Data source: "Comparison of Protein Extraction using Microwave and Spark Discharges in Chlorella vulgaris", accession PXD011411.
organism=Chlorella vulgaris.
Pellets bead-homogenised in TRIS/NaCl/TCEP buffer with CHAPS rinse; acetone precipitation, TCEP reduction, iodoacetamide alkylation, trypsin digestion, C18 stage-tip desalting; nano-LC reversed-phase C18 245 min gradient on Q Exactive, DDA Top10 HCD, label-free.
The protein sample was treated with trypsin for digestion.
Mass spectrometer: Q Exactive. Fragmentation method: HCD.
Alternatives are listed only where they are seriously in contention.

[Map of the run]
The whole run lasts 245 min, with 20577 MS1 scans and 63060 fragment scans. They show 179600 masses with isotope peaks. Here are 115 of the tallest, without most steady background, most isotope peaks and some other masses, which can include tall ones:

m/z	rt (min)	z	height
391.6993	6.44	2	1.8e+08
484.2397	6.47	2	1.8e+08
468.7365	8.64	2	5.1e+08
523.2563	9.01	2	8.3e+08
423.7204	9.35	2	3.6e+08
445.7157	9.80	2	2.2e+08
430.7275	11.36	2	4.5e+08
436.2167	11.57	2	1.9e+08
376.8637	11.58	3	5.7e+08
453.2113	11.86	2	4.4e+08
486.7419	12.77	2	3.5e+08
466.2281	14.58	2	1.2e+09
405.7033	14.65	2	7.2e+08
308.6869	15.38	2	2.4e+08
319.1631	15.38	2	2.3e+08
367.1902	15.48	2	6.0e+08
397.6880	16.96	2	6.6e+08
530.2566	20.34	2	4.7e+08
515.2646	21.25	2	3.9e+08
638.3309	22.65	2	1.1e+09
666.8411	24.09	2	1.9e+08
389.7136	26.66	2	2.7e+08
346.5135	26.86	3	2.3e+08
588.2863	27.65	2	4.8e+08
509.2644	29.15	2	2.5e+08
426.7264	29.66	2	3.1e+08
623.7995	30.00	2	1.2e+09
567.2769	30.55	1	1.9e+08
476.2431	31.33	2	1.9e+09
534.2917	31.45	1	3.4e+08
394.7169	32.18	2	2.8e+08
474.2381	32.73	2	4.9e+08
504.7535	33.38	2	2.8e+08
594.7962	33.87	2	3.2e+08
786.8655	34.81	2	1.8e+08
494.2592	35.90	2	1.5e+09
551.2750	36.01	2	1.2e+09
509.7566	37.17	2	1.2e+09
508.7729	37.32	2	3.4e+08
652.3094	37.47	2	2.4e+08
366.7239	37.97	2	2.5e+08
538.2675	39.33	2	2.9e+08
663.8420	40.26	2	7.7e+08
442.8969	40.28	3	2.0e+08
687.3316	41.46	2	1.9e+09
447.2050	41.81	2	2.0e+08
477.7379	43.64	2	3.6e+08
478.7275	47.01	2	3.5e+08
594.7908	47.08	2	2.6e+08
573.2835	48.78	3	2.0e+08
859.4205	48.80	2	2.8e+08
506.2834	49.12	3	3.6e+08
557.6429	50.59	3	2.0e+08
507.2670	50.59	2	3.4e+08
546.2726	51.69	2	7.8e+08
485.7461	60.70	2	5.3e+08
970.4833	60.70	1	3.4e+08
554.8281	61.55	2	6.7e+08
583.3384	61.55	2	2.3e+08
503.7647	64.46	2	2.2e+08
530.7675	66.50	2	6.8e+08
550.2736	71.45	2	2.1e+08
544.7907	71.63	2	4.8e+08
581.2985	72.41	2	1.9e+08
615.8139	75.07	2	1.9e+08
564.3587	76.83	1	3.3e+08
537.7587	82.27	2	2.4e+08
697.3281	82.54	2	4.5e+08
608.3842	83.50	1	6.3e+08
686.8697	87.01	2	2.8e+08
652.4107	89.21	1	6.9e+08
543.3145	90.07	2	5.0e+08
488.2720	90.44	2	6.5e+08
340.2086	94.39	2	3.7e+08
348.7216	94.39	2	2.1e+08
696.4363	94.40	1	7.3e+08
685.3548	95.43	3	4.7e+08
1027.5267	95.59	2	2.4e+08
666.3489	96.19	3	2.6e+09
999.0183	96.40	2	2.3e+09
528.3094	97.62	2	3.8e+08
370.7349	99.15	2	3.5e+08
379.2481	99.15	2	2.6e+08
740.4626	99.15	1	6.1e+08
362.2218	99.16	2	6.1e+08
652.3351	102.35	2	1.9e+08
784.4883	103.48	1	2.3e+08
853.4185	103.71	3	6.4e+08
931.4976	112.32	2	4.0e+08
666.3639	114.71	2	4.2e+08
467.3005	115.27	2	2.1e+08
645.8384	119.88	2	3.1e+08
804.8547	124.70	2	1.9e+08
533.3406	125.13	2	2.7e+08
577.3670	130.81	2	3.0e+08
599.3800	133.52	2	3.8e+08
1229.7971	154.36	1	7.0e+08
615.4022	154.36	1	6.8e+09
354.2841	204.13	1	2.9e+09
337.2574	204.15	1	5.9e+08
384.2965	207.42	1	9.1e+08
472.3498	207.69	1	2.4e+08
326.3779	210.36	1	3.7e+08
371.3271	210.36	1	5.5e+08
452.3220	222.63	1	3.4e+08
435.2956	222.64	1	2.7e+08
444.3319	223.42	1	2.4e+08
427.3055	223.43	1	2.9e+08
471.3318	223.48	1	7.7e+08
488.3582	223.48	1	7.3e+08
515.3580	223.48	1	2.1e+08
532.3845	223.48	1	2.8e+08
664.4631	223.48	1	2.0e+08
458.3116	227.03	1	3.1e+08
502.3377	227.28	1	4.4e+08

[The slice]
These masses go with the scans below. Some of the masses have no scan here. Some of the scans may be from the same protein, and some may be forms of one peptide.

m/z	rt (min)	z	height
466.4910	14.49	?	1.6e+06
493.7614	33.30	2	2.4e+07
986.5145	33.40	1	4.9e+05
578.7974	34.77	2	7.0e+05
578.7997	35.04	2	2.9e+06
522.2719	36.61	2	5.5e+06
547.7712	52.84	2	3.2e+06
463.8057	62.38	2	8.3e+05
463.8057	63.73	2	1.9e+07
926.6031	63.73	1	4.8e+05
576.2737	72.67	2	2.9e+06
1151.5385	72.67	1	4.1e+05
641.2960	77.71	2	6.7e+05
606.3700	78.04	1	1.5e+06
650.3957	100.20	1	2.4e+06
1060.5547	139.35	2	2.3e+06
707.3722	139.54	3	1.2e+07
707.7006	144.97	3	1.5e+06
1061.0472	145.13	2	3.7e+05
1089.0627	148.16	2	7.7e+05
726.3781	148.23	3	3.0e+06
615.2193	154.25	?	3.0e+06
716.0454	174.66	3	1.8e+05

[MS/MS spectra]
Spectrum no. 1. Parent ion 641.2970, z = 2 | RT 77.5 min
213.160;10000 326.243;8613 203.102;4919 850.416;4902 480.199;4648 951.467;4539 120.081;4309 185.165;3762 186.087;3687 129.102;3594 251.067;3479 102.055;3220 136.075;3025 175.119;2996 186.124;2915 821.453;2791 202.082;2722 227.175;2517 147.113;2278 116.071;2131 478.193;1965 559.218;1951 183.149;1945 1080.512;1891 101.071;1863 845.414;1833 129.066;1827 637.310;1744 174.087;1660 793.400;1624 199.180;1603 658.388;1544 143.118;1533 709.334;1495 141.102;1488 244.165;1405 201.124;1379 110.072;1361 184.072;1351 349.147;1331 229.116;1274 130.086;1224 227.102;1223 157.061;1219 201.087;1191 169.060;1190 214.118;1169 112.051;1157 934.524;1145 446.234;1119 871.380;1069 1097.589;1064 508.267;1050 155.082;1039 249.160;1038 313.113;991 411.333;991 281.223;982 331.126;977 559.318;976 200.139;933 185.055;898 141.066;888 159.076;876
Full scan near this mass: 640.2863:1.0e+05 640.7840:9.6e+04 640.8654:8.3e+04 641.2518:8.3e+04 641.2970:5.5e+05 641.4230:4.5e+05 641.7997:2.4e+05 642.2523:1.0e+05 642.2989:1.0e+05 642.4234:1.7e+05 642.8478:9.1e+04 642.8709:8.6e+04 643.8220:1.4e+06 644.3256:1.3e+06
Fragment annotation:
175.12,y1 +R
508.27,y3 +FW
637.31,y4 +E
793.40,y6 +GV
850.42,y7 +G
951.47,y8 +T
1080.51,y9 +E
202.08,b2 +NS
331.13,b3 +E
184.07,b2-H2O
185.06,b2-NH3
313.11,b3-H2O
174.09,a2
214.12,GGV internal
102.06,imm E
120.08,imm F
Top candidate: NSETGGVEFWR
Confidence: 0.99

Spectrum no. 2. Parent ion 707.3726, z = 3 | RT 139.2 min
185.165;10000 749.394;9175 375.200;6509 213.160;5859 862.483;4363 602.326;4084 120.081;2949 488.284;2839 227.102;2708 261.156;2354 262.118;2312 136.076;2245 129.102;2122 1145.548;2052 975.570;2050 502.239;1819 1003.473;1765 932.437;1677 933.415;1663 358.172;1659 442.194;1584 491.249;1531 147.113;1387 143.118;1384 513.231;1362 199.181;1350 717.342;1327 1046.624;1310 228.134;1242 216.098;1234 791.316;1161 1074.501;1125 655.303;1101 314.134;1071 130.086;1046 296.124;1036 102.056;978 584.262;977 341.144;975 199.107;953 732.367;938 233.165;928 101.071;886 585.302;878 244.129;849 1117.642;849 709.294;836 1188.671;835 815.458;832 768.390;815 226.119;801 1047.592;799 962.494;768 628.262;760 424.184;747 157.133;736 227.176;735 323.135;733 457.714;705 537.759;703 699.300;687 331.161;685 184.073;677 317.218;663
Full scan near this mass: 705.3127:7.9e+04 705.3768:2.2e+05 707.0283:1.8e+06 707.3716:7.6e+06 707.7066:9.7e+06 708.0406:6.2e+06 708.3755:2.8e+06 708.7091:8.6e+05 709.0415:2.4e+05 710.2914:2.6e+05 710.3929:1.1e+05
Fragment annotation:
147.11,y1 +K
261.16,y2 +N
375.20,y3 +N
488.28,y4 +I
602.33,y5 +N
749.39,y6 +F
862.48,y7 +I
975.57,y8 +L
1117.64,y10 +AA
1188.67,y11 +A
213.16,b2 +LV
491.25,b4 +YD
717.34,b6 +PE
932.44,b8 +SQ
1003.47,b9 +A
1074.50,b10 +A
1145.55,b11 +A
129.10,y1-H2O
130.09,y1-NH3
244.13,y2-NH3
358.17,y3-NH3
585.30,y5-NH3
732.37,y6-NH3
185.17,a2
199.11,PE-CO internal
199.18,LI-CO internal
216.10,SQ internal
227.10,PE internal
227.18,LI internal
228.13,NI internal
262.12,FN internal
296.12,PES-H2O internal
314.13,PES internal
442.19,PESQ internal
513.23,PESQA internal
101.07,imm Q
102.06,imm E
120.08,imm F
136.08,imm Y
Top candidate: LVYDPESQAAALIFNINNK
Confidence: 0.99

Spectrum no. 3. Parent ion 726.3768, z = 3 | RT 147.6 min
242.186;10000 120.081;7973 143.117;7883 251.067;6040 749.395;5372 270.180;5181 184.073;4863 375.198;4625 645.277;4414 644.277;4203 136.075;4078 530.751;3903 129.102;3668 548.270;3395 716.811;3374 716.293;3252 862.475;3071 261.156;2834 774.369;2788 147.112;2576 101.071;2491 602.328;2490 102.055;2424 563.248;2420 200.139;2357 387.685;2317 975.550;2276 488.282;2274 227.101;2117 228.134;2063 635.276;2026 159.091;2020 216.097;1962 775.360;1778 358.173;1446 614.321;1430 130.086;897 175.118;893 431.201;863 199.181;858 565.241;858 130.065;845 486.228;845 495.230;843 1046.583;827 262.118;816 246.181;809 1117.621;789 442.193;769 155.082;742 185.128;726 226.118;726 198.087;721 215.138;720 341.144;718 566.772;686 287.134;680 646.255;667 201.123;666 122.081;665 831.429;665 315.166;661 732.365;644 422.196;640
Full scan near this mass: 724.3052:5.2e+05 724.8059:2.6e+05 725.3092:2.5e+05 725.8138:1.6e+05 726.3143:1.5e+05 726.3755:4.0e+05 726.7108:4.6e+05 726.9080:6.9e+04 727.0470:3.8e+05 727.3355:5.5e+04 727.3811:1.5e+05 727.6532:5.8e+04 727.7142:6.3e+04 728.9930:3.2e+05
Compared with scan 2, the neutral mass is about 57.01 Da heavier. The peaks in common include scan 2's y2, y3, y4, y5, y6, y7, y8 and y10. Moved by the same mass: scan 2's b2 to 270.18, b4 to 548.27, b6 to 774.37.
Fragment annotation:
147.11,y1 +K
261.16,y2 +N
375.20,y3 +N
488.28,y4 +I
602.33,y5 +N
749.40,y6 +F
862.48,y7 +I
975.55,y8 +L
1046.58,y9 +A
1117.62,y10 +A
270.18,b2 +[+57.0215]-LV
548.27,b4 +YD
774.37,b6 +PE
129.10,y1-H2O
130.09,y1-NH3
358.17,y3-NH3
732.37,y6-NH3
143.12,a1
242.19,a2
185.13,AL internal
198.09,SQ-H2O internal
200.14,NI-CO internal
216.10,SQ internal
227.10,PE internal
228.13,NI internal
262.12,FN internal
287.13,SQA internal
442.19,PESQ internal
101.07,imm Q
102.06,imm E
120.08,imm F
136.08,imm Y
Top candidate: [+57.0215]-LVYDPESQAAALIFNINNK
Confidence: 0.70

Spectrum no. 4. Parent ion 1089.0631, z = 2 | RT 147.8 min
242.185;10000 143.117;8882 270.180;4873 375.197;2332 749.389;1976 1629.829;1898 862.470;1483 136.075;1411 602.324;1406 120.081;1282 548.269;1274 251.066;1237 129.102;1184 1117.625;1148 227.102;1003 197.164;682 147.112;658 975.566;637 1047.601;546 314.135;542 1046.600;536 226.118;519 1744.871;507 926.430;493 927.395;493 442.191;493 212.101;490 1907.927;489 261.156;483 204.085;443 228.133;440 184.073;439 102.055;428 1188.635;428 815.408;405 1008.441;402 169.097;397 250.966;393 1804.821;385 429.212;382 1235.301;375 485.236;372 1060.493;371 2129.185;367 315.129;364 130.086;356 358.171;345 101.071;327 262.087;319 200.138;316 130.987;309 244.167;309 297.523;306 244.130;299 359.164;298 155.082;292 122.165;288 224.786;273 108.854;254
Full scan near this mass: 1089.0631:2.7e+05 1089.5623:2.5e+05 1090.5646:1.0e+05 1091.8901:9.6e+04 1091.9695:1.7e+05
Compared with scan 2, this peptide measures about 57.02 Da heavier. Shared peaks include scan 2's y1, y2, y3, y5, y6, y7, y8 and y10. Moved by the same mass: scan 2's b2 to 270.18, b4 to 548.27, b9 to 1060.49.
Fragment annotation:
147.11,y1 +K
261.16,y2 +N
375.20,y3 +N
602.32,y5 +NI
749.39,y6 +F
862.47,y7 +I
975.57,y8 +L
1046.60,y9 +A
1117.63,y10 +A
1629.83,y15
1744.87,y16 +D
1907.93,y17 +Y
270.18,b2 +[+57.0215]-LV
548.27,b4 +YD
1060.49,b9
129.10,y1-H2O
130.09,y1-NH3
244.13,y2-NH3
358.17,y3-NH3
143.12,a1
242.19,a2
200.14,NI-CO internal
227.10,PE internal
228.13,NI internal
314.14,PES internal
442.19,PESQ internal
101.07,imm Q
102.06,imm E
120.08,imm F
136.08,imm Y
1047.60,y9 isotope
Top candidate: [+57.0215]-LVYDPESQAAALIFNINNK
Confidence: 0.70

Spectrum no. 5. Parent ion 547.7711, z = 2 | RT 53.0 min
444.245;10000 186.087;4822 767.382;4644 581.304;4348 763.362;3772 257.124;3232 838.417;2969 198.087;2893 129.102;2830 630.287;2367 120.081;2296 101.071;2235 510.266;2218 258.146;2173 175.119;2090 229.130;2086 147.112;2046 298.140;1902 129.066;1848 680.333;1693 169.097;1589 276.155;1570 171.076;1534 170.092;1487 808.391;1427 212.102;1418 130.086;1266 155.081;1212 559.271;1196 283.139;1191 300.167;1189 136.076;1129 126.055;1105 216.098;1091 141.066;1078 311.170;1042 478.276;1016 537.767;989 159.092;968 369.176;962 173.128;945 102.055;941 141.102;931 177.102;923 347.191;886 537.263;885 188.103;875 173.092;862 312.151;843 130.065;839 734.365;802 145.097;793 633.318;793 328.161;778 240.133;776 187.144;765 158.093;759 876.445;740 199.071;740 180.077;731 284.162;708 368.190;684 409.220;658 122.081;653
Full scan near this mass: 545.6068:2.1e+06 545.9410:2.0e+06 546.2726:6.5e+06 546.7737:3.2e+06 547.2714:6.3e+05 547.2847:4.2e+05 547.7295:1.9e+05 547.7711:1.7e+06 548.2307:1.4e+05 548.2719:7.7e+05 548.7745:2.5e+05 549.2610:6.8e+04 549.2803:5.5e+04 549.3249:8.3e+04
Fragment annotation:
175.12,y1 +R
409.22,y3 +AY
510.27,y4 +T
581.30,y5 +A
767.38,y6 +W
838.42,y7 +A
129.07,b2 +AG
186.09,b3 +G
257.12,b4 +A
328.16,b5 +A
101.07,a2
158.09,a3
229.13,a4
300.17,a5
136.08,imm Y
159.09,imm W
Top candidate: AGGAAWATAYR
Confidence: 0.99
Apparently also in the isolation window: QSIGFDPAEK [z=2] - y1 147.11, b2 216.10, y2 276.16, y3 347.19, y4 444.25, y5 559.27, y7 763.36, y8 876.45

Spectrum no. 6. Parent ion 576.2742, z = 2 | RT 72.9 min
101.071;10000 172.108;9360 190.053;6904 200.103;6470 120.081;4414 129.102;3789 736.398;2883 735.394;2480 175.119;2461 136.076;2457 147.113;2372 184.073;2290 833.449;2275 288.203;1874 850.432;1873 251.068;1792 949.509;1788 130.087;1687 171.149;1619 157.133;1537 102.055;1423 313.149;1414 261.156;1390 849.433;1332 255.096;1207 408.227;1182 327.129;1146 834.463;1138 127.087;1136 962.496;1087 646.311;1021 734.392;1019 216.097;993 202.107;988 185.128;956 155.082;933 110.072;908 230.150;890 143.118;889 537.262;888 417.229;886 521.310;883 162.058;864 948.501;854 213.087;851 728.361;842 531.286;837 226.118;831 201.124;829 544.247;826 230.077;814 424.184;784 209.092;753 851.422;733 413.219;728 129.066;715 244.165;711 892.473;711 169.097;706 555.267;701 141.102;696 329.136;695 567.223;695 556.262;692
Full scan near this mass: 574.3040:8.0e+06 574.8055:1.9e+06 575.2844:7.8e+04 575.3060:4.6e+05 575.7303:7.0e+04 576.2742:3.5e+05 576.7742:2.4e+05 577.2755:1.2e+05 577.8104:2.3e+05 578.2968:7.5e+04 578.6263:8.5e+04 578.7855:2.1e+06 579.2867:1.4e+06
Fragment annotation:
147.11,y1 +K
261.16,y2 +N
408.23,y3 +F
521.31,y4 +L
736.40,y6 +SQ
833.45,y7 +P
417.23,y7++
962.50,y8 +E
190.05,b1 +[+42.0106]-M[+15.9949]
129.10,y1-H2O
130.09,y1-NH3
255.10,b2-CH4SO
162.06,a1
313.15,PSQ internal
101.07,imm Q
102.06,imm E
120.08,imm F
Top candidate: [+42.0106]-M[+15.9949]EPSQLFNK
Confidence: 0.99

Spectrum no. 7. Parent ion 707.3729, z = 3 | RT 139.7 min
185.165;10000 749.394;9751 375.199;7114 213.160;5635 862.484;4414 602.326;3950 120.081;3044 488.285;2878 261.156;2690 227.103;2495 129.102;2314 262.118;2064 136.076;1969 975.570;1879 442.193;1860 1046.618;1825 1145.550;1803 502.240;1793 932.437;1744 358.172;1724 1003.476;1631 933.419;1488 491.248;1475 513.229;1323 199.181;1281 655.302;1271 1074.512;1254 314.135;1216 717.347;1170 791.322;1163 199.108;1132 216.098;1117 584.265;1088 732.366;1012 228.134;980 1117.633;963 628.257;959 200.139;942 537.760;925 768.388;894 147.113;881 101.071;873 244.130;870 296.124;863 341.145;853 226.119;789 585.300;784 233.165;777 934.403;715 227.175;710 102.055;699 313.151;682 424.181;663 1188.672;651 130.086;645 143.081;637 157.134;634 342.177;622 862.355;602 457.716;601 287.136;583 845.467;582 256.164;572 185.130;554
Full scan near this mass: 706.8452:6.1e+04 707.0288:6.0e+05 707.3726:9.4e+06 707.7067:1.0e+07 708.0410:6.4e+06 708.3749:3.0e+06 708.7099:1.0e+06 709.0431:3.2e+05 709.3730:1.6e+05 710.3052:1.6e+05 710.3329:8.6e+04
The same precursor as scan 2. Shared peaks include scan 2's y3, y4, y5, y6, y7, y8, y10 and y11.
Fragment annotation:
147.11,y1 +K
261.16,y2 +N
375.20,y3 +N
488.29,y4 +I
602.33,y5 +N
749.39,y6 +F
862.48,y7 +I
975.57,y8 +L
1117.63,y10 +AA
1188.67,y11 +A
213.16,b2 +LV
491.25,b4 +YD
717.35,b6 +PE
932.44,b8 +SQ
1003.48,b9 +A
1074.51,b10 +A
1145.55,b11 +A
129.10,y1-H2O
130.09,y1-NH3
244.13,y2-NH3
358.17,y3-NH3
585.30,y5-NH3
732.37,y6-NH3
185.17,a2
143.08,AA internal
157.13,AL-CO internal
185.13,AL internal
199.11,PE-CO internal
199.18,LI-CO internal
200.14,NI-CO internal
216.10,SQ internal
227.10,PE internal
227.18,LI internal
228.13,NI internal
256.16,AAL internal
262.12,FN internal
287.14,SQA internal
296.12,PES-H2O internal
314.14,PES internal
342.18,NIN internal
442.19,PESQ internal
513.23,PESQA internal
584.27,PESQAA internal
101.07,imm Q
102.06,imm E
120.08,imm F
136.08,imm Y
Top candidate: LVYDPESQAAALIFNINNK
Confidence: 0.99

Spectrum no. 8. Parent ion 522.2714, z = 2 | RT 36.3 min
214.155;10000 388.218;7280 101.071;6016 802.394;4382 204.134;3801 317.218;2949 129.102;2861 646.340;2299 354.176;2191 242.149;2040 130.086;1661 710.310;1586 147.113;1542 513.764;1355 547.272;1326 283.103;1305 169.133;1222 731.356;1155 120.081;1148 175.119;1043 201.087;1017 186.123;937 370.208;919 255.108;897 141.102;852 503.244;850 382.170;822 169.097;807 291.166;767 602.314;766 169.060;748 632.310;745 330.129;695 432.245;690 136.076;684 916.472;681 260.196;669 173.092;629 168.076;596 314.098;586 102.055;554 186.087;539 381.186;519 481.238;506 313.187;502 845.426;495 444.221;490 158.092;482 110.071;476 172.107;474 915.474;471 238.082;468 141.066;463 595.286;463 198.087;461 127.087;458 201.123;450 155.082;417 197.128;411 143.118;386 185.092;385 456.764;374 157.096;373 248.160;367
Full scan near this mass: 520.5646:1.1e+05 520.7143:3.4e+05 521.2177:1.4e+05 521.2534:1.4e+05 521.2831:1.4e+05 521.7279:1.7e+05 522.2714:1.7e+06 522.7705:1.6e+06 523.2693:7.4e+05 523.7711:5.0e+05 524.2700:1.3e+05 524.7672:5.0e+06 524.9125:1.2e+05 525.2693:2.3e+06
Fragment annotation:
147.11,y1 +K
204.13,y2 +G
291.17,y3 +S
388.22,y4 +P
503.24,y5 +D
602.31,y6 +V
731.36,y7 +E
802.39,y8 +A
915.47,y9 +L
242.15,b2 +[+57.0215]-AL
313.19,b3 +A
129.10,y1-H2O
130.09,y1-NH3
186.12,y2-H2O
370.21,y4-H2O
101.07,a1
214.16,a2
157.10,PS-CO internal
173.09,AE-CO internal
185.09,PS internal
201.09,AE internal
102.06,imm E
Top candidate: [+57.0215]-ALAEVDPSGK
Confidence: 0.85

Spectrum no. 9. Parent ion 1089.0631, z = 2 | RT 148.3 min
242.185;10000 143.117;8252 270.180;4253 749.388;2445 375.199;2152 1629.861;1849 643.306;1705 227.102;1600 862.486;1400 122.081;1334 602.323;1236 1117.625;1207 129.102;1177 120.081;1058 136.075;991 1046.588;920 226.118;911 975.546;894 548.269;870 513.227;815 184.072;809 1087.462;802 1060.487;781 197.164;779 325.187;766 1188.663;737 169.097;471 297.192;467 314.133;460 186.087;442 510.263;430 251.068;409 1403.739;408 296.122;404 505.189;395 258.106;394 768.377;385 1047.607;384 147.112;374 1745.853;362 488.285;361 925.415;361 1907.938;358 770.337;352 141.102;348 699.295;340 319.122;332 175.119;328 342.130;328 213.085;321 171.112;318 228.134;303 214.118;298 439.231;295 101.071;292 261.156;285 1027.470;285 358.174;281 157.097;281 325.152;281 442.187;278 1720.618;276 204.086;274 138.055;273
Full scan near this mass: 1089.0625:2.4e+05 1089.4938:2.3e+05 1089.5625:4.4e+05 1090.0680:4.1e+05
Relative to scan 7, this peptide measures about 57.01 Da heavier. Shared peaks include that scan's y2, y3, y4, y5, y6, y7, y10 and y11. Shifted by that mass: scan 7's b2 to 270.18, b4 to 548.27, b9 to 1060.49.
Fragment annotation:
147.11,y1 +K
261.16,y2 +N
375.20,y3 +N
488.29,y4 +I
602.32,y5 +N
749.39,y6 +F
862.49,y7 +I
975.55,y8 +L
1046.59,y9 +A
1117.63,y10 +A
1188.66,y11 +A
1403.74,y13 +SQ
1629.86,y15 +PE
1907.94,y17 +YD
171.11,b1 +[+57.0215]-L
270.18,b2 +V
548.27,b4 +YD
1060.49,b9
129.10,y1-H2O
358.17,y3-NH3
143.12,a1
242.19,a2
213.09,DP internal
214.12,AAA internal
227.10,PE internal
228.13,NI internal
296.12,PES-H2O internal
314.13,PES internal
342.13,DPE internal
505.19,YDPE internal
513.23,PESQA internal
101.07,imm Q
120.08,imm F
136.08,imm Y
Top candidate: [+57.0215]-LVYDPESQAAALIFNINNK
Confidence: 0.85

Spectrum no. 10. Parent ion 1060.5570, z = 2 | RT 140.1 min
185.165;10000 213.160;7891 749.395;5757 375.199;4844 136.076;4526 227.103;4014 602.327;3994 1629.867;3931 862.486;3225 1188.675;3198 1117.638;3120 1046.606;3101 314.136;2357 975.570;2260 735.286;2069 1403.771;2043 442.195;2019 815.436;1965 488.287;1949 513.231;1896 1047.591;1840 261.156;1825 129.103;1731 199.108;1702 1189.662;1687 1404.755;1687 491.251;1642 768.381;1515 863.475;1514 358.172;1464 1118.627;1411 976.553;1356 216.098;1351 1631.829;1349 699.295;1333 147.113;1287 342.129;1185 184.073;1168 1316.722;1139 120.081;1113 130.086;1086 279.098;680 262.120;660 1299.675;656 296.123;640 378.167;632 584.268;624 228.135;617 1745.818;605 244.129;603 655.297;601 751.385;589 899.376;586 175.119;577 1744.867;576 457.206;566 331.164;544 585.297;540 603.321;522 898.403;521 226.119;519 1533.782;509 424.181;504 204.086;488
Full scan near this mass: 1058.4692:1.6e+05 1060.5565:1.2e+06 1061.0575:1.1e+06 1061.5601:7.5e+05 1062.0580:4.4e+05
Same neutral mass as scan 7, in a different charge state and at about the same time. Shared peaks include scan 7's y3, y4, y5, y6, y7, y8, y10 and y11.
Fragment annotation:
147.11,y1 +K
261.16,y2 +N
375.20,y3 +N
488.29,y4 +I
602.33,y5 +N
749.40,y6 +F
862.49,y7 +I
975.57,y8 +L
1046.61,y9 +A
1117.64,y10 +A
1188.68,y11 +A
1316.72,y12 +Q
1403.77,y13 +S
1629.87,y15 +PE
815.44,y15++
213.16,b2 +LV
491.25,b4 +YD
129.10,y1-H2O
130.09,y1-NH3
244.13,y2-NH3
358.17,y3-NH3
585.30,y5-NH3
185.17,a2
199.11,PE-CO internal
216.10,SQ internal
227.10,PE internal
228.14,NI internal
262.12,FN internal
279.10,YD internal
296.12,PES-H2O internal
314.14,PES internal
342.13,DPE internal
378.17,VYD internal
442.20,PESQ internal
513.23,PESQA internal
584.27,PESQAA internal
120.08,imm F
136.08,imm Y
Top candidate: LVYDPESQAAALIFNINNK
Confidence: 0.99

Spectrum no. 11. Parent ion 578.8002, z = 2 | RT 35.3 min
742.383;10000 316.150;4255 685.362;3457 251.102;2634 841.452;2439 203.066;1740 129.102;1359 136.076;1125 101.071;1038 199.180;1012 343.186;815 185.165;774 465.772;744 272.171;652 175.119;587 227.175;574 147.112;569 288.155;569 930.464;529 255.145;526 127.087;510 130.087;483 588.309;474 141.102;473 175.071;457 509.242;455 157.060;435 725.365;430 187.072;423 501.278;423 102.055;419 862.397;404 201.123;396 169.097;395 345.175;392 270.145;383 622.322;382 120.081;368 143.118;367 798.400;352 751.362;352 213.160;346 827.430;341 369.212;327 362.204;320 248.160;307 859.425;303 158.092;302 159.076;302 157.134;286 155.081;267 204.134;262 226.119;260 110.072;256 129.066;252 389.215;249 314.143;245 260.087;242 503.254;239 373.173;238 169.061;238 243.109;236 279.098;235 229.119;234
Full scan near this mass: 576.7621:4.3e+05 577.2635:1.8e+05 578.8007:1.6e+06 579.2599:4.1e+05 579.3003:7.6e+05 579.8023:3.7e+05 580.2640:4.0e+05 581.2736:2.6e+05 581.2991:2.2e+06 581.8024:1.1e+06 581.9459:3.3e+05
Fragment annotation:
175.12,y1 +R
272.17,y2 +P
501.28,y4 +TQ
588.31,y5 +S
685.36,y6 +P
343.19,y6++
742.38,y7 +G
841.45,y8 +V
203.07,b2 +SD
316.15,b3 +L
158.09,y1-NH3
255.15,y2-NH3
175.07,a2
288.16,a3
127.09,GP-CO internal
155.08,GP internal
185.17,LV-CO internal
201.12,DL-CO internal
213.16,LV internal
226.12,QP internal
229.12,DL internal
101.07,imm Q
Top candidate: SDLVGPSTQPR
Confidence: 0.99
Apparently also in the isolation window: DYQELM[+15.9949]NTK [z=2] - y1 147.11, y2 248.16, b2 279.10, y3 362.20, y4 509.24, y5 622.32, y6 751.36

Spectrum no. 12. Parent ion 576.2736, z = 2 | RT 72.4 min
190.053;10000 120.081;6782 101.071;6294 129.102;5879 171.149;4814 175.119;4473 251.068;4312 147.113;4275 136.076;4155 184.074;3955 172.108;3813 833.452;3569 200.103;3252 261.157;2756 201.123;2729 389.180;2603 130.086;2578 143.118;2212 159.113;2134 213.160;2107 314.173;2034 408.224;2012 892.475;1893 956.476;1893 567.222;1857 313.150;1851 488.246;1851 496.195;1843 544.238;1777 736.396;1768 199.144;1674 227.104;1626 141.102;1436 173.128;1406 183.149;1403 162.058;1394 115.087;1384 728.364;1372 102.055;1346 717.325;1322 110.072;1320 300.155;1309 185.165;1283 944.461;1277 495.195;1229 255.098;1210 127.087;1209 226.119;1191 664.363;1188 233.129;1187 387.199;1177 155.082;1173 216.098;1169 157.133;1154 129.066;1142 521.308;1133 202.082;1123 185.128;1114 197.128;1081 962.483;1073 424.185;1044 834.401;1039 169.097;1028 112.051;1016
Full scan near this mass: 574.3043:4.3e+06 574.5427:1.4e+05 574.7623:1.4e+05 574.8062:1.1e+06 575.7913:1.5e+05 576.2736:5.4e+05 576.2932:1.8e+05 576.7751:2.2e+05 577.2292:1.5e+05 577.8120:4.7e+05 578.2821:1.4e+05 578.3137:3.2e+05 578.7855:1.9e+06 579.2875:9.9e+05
Same precursor as scan 6. Shared peaks include scan 6's b1, y1, y2, y3, y4, y6 and y7.
Fragment annotation:
147.11,y1 +K
261.16,y2 +N
408.22,y3 +F
521.31,y4 +L
736.40,y6 +SQ
833.45,y7 +P
190.05,b1 +[+42.0106]-M[+15.9949]
129.10,y1-H2O
130.09,y1-NH3
255.10,b2-CH4SO
162.06,a1
313.15,PSQ internal
101.07,imm Q
102.06,imm E
120.08,imm F
Top candidate: [+42.0106]-M[+15.9949]EPSQLFNK
Confidence: 0.99

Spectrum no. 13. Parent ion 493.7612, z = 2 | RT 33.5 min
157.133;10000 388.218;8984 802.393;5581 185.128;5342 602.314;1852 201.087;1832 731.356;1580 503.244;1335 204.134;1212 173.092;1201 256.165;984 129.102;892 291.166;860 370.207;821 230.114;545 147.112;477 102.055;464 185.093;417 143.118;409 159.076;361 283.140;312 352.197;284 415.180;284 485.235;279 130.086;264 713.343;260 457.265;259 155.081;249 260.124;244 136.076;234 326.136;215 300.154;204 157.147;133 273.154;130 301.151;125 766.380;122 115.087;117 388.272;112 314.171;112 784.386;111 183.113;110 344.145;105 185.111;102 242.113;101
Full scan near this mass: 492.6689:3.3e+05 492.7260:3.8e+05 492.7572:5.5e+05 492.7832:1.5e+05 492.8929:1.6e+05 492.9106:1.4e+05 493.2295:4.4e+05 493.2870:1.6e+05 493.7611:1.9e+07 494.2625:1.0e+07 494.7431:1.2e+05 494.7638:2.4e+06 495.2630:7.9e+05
Against scan 8, the neutral mass is about 57.02 Da lighter. Recurring here: that scan's y1, y2, y3, y4, y5, y6, y7 and y8. Moved by the same mass: that scan's b2 to 185.13, b3 to 256.17.
Fragment annotation:
147.11,y1 +K
204.13,y2 +G
291.17,y3 +S
388.22,y4 +P
503.24,y5 +D
602.31,y6 +V
731.36,y7 +E
802.39,y8 +A
185.13,b2 +AL
256.17,b3 +A
129.10,y1-H2O
130.09,y1-NH3
273.15,y3-H2O
370.21,y4-H2O
485.24,y5-H2O
713.34,y7-H2O
784.39,y8-H2O
157.13,a2
173.09,AE-CO internal
185.09,PS internal
201.09,AE internal
242.11,PSG internal
300.15,AEV internal
314.17,LAE internal
326.14,EVD-H2O internal
344.15,EVD internal
415.18,AEVD internal
102.06,imm E
Top candidate: ALAEVDPSGK
Confidence: 0.99

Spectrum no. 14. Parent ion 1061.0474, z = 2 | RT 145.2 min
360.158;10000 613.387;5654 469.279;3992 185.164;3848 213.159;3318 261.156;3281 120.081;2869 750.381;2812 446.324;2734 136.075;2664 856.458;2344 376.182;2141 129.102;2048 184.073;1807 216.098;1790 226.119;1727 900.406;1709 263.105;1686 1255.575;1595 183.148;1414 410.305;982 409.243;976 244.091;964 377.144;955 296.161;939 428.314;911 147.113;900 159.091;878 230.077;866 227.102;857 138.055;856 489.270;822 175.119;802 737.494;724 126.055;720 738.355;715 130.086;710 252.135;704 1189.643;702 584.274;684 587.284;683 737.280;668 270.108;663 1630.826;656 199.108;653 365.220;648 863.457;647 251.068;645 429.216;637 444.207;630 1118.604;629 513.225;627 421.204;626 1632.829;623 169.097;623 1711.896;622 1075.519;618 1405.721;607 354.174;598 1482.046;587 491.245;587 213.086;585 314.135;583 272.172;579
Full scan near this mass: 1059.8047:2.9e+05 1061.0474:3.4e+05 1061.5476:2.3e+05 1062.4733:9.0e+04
Relative to scan 10, the neutral mass is about 0.98 Da heavier. Shared peaks include that scan's b2, b4, y1 and y2. Moved by the same mass: that scan's y3 to 376.18, y4 to 489.27, y6 to 750.38, y7 to 863.46, y10 to 1118.60.
Fragment annotation:
147.11,y1 +K
261.16,y2 +N
376.18,y3 +N[+0.9840]
489.27,y4 +I
750.38,y6 +FN
863.46,y7 +I
1118.60,y10 +AAL
1189.64,y11 +A
1630.83,y15
213.16,b2 +LV
491.25,b4 +YD
1632.83,b15
129.10,y1-H2O
130.09,y1-NH3
185.16,a2
314.14,PES internal
120.08,imm F
136.08,imm Y
Top candidate: LVYDPESQAAALIFNIN[+0.9840]NK
Confidence: 0.95

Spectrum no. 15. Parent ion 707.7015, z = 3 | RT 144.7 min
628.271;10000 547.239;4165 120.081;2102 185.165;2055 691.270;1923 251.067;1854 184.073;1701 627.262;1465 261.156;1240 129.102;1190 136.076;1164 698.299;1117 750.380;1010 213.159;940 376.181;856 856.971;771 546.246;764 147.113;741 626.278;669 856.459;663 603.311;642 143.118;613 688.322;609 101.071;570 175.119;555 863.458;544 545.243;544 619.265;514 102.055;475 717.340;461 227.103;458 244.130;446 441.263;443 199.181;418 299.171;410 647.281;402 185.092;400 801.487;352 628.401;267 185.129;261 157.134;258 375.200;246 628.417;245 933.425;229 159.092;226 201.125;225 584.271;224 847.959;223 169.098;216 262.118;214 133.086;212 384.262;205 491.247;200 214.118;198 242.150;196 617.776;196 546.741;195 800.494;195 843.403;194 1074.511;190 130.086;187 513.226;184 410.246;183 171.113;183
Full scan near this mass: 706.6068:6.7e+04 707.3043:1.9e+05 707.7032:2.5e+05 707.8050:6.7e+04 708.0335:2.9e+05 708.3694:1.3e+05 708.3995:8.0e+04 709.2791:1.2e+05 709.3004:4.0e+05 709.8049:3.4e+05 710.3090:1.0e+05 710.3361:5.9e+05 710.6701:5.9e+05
Same neutral mass as scan 14, at another charge. Shared peaks include scan 14's b2, b4, y1, y2, y3, y6 and y7.
Fragment annotation:
147.11,y1 +K
261.16,y2 +N
376.18,y3 +N[+0.9840]
603.31,y5 +NI
750.38,y6 +F
863.46,y7 +I
213.16,b2 +LV
491.25,b4 +YD
717.34,b6 +PE
1074.51,b10
129.10,y1-H2O
130.09,y1-NH3
244.13,y2-NH3
185.17,a2
214.12,AAA internal
375.20,IFN internal
513.23,PESQA internal
584.27,PESQAA internal
101.07,imm Q
102.06,imm E
120.08,imm F
136.08,imm Y
Top candidate: LVYDPESQAAALIFNIN[+0.9840]NK
Confidence: 0.90
Next best: LVYDPESQAAALIFN[+0.9840]INNK (confidence 0.10)
The peaks do not settle the modification site.

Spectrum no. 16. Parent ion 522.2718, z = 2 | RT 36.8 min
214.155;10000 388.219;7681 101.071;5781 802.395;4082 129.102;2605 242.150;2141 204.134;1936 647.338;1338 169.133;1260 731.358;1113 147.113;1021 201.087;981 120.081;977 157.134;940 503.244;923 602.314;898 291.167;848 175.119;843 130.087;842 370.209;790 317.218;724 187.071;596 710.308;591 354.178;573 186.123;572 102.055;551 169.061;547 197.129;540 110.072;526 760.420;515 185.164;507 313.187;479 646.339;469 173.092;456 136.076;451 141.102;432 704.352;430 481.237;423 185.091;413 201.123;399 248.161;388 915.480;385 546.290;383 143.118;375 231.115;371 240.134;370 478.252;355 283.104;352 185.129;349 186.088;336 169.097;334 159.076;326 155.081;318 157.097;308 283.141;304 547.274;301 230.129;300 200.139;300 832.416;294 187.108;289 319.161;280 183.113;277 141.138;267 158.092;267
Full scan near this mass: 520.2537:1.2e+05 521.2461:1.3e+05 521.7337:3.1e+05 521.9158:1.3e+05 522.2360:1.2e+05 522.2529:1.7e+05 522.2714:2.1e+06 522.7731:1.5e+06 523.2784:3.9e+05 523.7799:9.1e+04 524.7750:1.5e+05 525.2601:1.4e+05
Same precursor as scan 8. The peaks in common include that scan's y2, y3, y4, y5, y6, y7, y8 and y9.
Fragment annotation:
147.11,y1 +K
204.13,y2 +G
291.17,y3 +S
388.22,y4 +P
503.24,y5 +D
602.31,y6 +V
731.36,y7 +E
802.40,y8 +A
915.48,y9 +L
242.15,b2 +[+57.0215]-AL
313.19,b3 +A
129.10,y1-H2O
130.09,y1-NH3
186.12,y2-H2O
187.11,y2-NH3
370.21,y4-H2O
101.07,a1
214.16,a2
157.10,PS-CO internal
157.13,LA-CO internal
173.09,AE-CO internal
185.09,PS internal
185.13,LA internal
201.09,AE internal
102.06,imm E
Top candidate: [+57.0215]-ALAEVDPSGK
Confidence: 0.85

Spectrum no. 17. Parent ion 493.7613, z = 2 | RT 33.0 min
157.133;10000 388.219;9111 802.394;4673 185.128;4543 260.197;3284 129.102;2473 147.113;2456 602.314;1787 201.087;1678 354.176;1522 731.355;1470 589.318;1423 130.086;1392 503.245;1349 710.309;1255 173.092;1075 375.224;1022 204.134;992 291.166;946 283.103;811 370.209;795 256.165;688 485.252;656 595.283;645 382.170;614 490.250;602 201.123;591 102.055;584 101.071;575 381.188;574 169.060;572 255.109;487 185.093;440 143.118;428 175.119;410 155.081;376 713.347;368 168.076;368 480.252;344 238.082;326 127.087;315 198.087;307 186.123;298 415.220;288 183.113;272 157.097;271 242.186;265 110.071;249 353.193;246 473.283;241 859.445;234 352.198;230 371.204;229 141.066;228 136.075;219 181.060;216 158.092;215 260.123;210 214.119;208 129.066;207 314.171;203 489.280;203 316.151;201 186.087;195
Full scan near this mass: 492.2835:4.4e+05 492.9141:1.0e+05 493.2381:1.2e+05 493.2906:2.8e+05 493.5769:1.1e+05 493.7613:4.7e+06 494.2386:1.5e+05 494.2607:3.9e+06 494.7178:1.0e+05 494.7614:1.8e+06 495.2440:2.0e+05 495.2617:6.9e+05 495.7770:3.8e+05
The same precursor as scan 13. Recurring here: that scan's y1, y2, y3, y4, y5, y6, y7 and y8.
Fragment annotation:
147.11,y1 +K
204.13,y2 +G
291.17,y3 +S
388.22,y4 +P
503.25,y5 +D
602.31,y6 +V
731.36,y7 +E
802.39,y8 +A
185.13,b2 +AL
256.17,b3 +A
129.10,y1-H2O
130.09,y1-NH3
186.12,y2-H2O
370.21,y4-H2O
713.35,y7-H2O
157.13,a2
485.25,prec-NH3++
157.10,PS-CO internal
173.09,AE-CO internal
185.09,PS internal
201.09,AE internal
314.17,LAE internal
102.06,imm E
Top candidate: ALAEVDPSGK
Confidence: 0.99
Apparently also in the isolation window: QGGGVVDDIK [z=2] - b2 186.09, y2 260.20, y3 375.22, y4 490.25, y5 589.32, y9 859.45

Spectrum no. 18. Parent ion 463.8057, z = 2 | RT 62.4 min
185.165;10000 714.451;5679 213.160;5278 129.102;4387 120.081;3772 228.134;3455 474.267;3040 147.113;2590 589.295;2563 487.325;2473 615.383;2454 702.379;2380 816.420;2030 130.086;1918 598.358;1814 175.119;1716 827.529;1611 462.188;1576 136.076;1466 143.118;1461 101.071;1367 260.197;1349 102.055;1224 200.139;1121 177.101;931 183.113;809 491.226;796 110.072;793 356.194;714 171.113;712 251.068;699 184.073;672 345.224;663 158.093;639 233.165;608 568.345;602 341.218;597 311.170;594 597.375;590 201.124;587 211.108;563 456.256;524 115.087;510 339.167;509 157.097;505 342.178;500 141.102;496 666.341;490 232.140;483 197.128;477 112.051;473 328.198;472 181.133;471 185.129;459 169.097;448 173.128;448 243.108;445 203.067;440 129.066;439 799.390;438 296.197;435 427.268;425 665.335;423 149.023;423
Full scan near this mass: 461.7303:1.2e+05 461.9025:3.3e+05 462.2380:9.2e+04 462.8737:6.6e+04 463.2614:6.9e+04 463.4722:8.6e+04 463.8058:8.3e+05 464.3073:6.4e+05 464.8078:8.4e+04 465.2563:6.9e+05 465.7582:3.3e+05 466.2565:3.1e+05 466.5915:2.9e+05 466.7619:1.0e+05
Fragment annotation:
147.11,y1 +K
260.20,y2 +L
487.33,y5 +GGL
615.38,y6 +Q
714.45,y7 +V
827.53,y8 +L
213.16,b2 +VL
129.10,y1-H2O
130.09,y1-NH3
598.36,y6-NH3
185.17,a2
228.13,GGL internal
243.11,QGG internal
341.22,LVQ internal
342.18,VQGG internal
356.19,QGGL internal
101.07,imm Q
Top candidate: VLVQGGLLK
Confidence: 0.99

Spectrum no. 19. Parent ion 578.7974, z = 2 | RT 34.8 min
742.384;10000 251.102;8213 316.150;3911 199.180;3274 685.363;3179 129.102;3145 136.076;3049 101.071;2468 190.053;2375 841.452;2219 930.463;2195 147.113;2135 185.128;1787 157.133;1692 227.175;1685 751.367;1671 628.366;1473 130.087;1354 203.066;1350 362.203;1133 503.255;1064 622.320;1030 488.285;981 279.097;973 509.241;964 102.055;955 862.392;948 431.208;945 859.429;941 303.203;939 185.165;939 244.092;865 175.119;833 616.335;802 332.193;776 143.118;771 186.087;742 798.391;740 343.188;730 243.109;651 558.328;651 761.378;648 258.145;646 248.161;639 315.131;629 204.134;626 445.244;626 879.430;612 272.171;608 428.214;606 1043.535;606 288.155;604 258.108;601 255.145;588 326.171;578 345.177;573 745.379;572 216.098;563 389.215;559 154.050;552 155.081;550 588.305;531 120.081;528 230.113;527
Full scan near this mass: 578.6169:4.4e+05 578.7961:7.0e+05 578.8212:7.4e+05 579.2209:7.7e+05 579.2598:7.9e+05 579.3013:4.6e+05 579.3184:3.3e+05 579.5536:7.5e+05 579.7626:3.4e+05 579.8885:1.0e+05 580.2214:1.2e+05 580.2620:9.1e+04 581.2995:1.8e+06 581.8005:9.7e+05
Same precursor as scan 11. Shared peaks include scan 11's b3, y1, y2, y5, y6, y6++, y7 and y8.
Fragment annotation:
175.12,y1 +R
272.17,y2 +P
588.31,y5 +STQ
685.36,y6 +P
343.19,y6++
742.38,y7 +G
841.45,y8 +V
203.07,b2 +SD
316.15,b3 +L
255.15,y2-NH3
288.16,a3
101.07,imm Q
Top candidate: SDLVGPSTQPR
Confidence: 0.90
Apparently also in the isolation window: DYQELM[+15.9949]NTK [z=2] - y1 147.11, y2 248.16, b2 279.10, y3 362.20, y4 509.24, y5 622.32, y6 751.37

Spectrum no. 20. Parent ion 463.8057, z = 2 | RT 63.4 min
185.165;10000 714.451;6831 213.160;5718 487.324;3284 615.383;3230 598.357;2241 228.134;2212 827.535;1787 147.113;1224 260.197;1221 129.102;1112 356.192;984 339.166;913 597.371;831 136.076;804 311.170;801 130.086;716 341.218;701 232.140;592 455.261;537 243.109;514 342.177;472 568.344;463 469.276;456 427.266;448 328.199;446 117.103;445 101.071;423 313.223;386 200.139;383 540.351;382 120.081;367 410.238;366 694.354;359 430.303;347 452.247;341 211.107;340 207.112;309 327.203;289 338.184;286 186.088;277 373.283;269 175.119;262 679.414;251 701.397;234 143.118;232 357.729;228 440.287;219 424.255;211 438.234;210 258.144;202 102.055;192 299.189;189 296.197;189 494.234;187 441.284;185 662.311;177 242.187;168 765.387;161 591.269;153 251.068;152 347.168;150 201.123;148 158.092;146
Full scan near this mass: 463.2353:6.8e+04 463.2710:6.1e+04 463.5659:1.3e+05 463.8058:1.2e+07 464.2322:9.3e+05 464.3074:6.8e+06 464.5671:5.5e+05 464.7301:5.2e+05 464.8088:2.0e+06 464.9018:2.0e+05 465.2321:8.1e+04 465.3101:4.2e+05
Same precursor as scan 18. Recurring here: that scan's b2, y1, y2, y5, y6, y7 and y8.
Fragment annotation:
147.11,y1 +K
260.20,y2 +L
373.28,y3 +L
430.30,y4 +G
487.32,y5 +G
615.38,y6 +Q
714.45,y7 +V
357.73,y7++
827.54,y8 +L
213.16,b2 +VL
440.29,b4 +VQ
129.10,y1-H2O
130.09,y1-NH3
242.19,y2-H2O
598.36,y6-NH3
185.17,a2
158.09,QG-CO internal
186.09,QG internal
200.14,VQ-CO internal
228.13,VQ internal
243.11,QGG internal
341.22,LVQ internal
342.18,VQGG internal
356.19,QGGL internal
101.07,imm Q
Top candidate: VLVQGGLLK
Confidence: 0.99

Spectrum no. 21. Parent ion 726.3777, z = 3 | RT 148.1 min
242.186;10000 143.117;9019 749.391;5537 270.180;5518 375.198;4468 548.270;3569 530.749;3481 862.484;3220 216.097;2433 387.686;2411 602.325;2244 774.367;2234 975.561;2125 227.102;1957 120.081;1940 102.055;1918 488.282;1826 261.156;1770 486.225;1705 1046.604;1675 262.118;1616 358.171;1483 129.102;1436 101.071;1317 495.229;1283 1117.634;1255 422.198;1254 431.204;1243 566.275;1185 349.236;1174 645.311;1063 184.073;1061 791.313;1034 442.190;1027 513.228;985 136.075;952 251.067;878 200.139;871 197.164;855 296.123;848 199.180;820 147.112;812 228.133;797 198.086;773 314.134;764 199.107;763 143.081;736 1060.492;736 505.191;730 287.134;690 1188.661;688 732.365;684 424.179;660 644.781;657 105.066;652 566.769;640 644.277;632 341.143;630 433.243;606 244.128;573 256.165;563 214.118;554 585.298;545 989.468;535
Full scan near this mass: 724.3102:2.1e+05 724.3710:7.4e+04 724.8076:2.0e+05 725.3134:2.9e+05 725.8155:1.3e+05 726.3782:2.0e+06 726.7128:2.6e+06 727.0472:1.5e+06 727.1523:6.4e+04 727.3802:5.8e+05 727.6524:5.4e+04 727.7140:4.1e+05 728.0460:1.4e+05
The same neutral mass as scan 9, in a different charge state and at about the same time. The peaks in common include scan 9's y3, y4, y5, y6, y7, y8, y9 and y10.
Fragment annotation:
147.11,y1 +K
261.16,y2 +N
375.20,y3 +N
488.28,y4 +I
602.33,y5 +N
749.39,y6 +F
862.48,y7 +I
975.56,y8 +L
1046.60,y9 +A
1117.63,y10 +A
270.18,b2 +[+57.0215]-LV
433.24,b3 +Y
548.27,b4 +D
774.37,b6 +PE
1060.49,b9 +SQA
129.10,y1-H2O
244.13,y2-NH3
358.17,y3-NH3
585.30,y5-NH3
732.37,y6-NH3
143.12,a1
242.19,a2
143.08,AA internal
198.09,SQ-H2O internal
199.11,PE-CO internal
200.14,NI-CO internal
214.12,AAA internal
216.10,SQ internal
227.10,PE internal
228.13,NI internal
256.17,AAL internal
262.12,FN internal
287.13,SQA internal
296.12,PES-H2O internal
314.13,PES internal
442.19,PESQ internal
505.19,YDPE internal
513.23,PESQA internal
101.07,imm Q
102.06,imm E
120.08,imm F
136.08,imm Y
Top candidate: [+57.0215]-LVYDPESQAAALIFNINNK
Confidence: 0.70

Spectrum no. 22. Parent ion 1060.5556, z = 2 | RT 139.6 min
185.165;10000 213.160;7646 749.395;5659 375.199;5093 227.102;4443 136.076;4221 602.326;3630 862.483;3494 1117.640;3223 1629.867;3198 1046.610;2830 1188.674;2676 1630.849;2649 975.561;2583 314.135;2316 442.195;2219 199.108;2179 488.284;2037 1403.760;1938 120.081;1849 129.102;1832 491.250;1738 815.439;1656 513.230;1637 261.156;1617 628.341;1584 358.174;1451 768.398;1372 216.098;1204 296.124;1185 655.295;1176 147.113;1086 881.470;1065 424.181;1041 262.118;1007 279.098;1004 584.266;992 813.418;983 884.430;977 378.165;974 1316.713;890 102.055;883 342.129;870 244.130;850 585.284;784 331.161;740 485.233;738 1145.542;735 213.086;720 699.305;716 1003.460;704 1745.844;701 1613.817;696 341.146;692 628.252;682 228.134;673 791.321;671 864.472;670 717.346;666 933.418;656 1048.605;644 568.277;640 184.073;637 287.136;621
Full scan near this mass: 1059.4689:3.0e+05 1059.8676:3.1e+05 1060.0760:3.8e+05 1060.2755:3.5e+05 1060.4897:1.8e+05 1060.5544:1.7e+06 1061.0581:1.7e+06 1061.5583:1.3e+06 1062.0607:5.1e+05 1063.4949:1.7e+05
Same neutral mass as scan 7, in a different charge state and at about the same time. Shared peaks include scan 7's y3, y4, y5, y6, y7, y8, y10 and y11.
Fragment annotation:
147.11,y1 +K
261.16,y2 +N
375.20,y3 +N
488.28,y4 +I
602.33,y5 +N
749.40,y6 +F
862.48,y7 +I
975.56,y8 +L
1046.61,y9 +A
1117.64,y10 +A
1188.67,y11 +A
1403.76,y13 +SQ
1629.87,y15 +PE
815.44,y15++
213.16,b2 +LV
491.25,b4 +YD
717.35,b6 +PE
1145.54,b11
129.10,y1-H2O
244.13,y2-NH3
358.17,y3-NH3
185.17,a2
199.11,PE-CO internal
213.09,DP internal
216.10,SQ internal
227.10,PE internal
228.13,NI internal
262.12,FN internal
279.10,YD internal
287.14,SQA internal
296.12,PES-H2O internal
314.14,PES internal
342.13,DPE internal
378.17,VYD internal
442.20,PESQ internal
513.23,PESQA internal
584.27,PESQAA internal
102.06,imm E
120.08,imm F
136.08,imm Y
Top candidate: LVYDPESQAAALIFNINNK
Confidence: 0.99

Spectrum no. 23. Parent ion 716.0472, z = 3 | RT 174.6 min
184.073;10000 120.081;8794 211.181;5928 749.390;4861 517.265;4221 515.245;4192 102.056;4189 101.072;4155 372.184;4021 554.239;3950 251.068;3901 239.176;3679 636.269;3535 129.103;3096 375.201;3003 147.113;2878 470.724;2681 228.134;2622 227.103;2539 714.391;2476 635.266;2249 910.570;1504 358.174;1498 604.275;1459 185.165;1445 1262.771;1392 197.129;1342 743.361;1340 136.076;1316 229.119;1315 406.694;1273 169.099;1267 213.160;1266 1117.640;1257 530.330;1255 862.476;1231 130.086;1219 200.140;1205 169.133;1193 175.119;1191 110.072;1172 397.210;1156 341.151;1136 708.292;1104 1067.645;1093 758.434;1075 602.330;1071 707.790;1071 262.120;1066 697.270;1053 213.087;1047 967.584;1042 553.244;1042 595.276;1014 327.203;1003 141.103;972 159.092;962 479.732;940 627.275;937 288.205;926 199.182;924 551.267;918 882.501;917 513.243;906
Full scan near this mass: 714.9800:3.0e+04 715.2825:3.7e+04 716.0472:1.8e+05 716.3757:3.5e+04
Relative to scan 10, this peptide measures about 26.02 Da heavier. The peaks in common include scan 10's y1, y3, y5, y6, y7 and y10. Moved by the same mass: scan 10's b2 to 239.18, b4 to 517.27.
Fragment annotation:
147.11,y1 +K
375.20,y3 +NN
602.33,y5 +NI
749.39,y6 +F
862.48,y7 +I
1117.64,y10 +AAL
239.18,b2 +[+26.0157]-LV
517.27,b4 +YD
743.36,b6 +PE
129.10,y1-H2O
130.09,y1-NH3
358.17,y3-NH3
211.18,a2
327.20,AAAL internal
101.07,imm Q
102.06,imm E
120.08,imm F
136.08,imm Y
Top candidate: [+26.0157]-LVYDPESQAAALIFNINNK
Confidence: 0.90

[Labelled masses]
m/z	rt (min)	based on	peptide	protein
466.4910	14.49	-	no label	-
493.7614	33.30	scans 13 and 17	ALAEVDPSGK	Fungal lipase-type domain-containing protein (A0A9D4YZI9)
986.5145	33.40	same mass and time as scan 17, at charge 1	ALAEVDPSGK	Fungal lipase-type domain-containing protein (A0A9D4YZI9)
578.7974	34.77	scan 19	SDLVGPSTQPR	PH domain-containing protein (A0A9D4Z0U6)
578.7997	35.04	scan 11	SDLVGPSTQPR	PH domain-containing protein (A0A9D4Z0U6)
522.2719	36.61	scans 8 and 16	[+57.0215]-ALAEVDPSGK	Fungal lipase-type domain-containing protein (A0A9D4YZI9)
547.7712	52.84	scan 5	AGGAAWATAYR	Fungal lipase-type domain-containing protein (A0A9D4YZI9)
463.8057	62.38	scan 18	VLVQGGLLK	Fungal lipase-type domain-containing protein (A0A9D4YZI9)
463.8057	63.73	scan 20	VLVQGGLLK	Fungal lipase-type domain-containing protein (A0A9D4YZI9)
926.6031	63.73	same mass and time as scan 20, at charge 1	VLVQGGLLK	Fungal lipase-type domain-containing protein (A0A9D4YZI9)
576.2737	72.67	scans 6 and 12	[+42.0106]-M[+15.9949]EPSQLFNK	PH domain-containing protein (A0A9D4Z0U6)
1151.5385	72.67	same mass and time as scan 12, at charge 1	[+42.0106]-M[+15.9949]EPSQLFNK	PH domain-containing protein (A0A9D4Z0U6)
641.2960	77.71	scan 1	NSETGGVEFWR	PH domain-containing protein (A0A9D4Z0U6)
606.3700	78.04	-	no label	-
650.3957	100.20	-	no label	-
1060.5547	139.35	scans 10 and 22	LVYDPESQAAALIFNINNK	Fungal lipase-type domain-containing protein (A0A9D4YZI9)
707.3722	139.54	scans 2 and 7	LVYDPESQAAALIFNINNK	Fungal lipase-type domain-containing protein (A0A9D4YZI9)
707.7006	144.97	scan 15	LVYDPESQAAALIFNIN[+0.9840]NK (site uncertain)	Fungal lipase-type domain-containing protein (A0A9D4YZI9)
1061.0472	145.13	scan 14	LVYDPESQAAALIFNIN[+0.9840]NK	Fungal lipase-type domain-containing protein (A0A9D4YZI9)
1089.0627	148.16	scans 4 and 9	[+57.0215]-LVYDPESQAAALIFNINNK	Fungal lipase-type domain-containing protein (A0A9D4YZI9)
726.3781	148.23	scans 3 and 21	[+57.0215]-LVYDPESQAAALIFNINNK (uncertain)	Fungal lipase-type domain-containing protein (A0A9D4YZI9), if the peptide is right
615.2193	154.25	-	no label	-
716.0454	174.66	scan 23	[+26.0157]-LVYDPESQAAALIFNINNK	Fungal lipase-type domain-containing protein (A0A9D4YZI9)

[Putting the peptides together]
- Scans 1, 6, 11, 12 and 19: 3 peptides of PH domain-containing protein (D9Q98_002020, A0A9D4Z0U6). These scans cover residues 1-9, 14-24 and 59-69 of its 142 residues.
- Scans 2, 5, 7, 8, 9, 10, 13, 14, 15, 16, 17, 18, 20, 22 and 23: 4 peptides of Fungal lipase-type domain-containing protein (D9Q98_002686, A0A9D4YZI9). These scans cover residues 109-127, 169-177, 189-198 and 244-254 of its 434 residues. Scans 3, 4 and 21 may belong here too.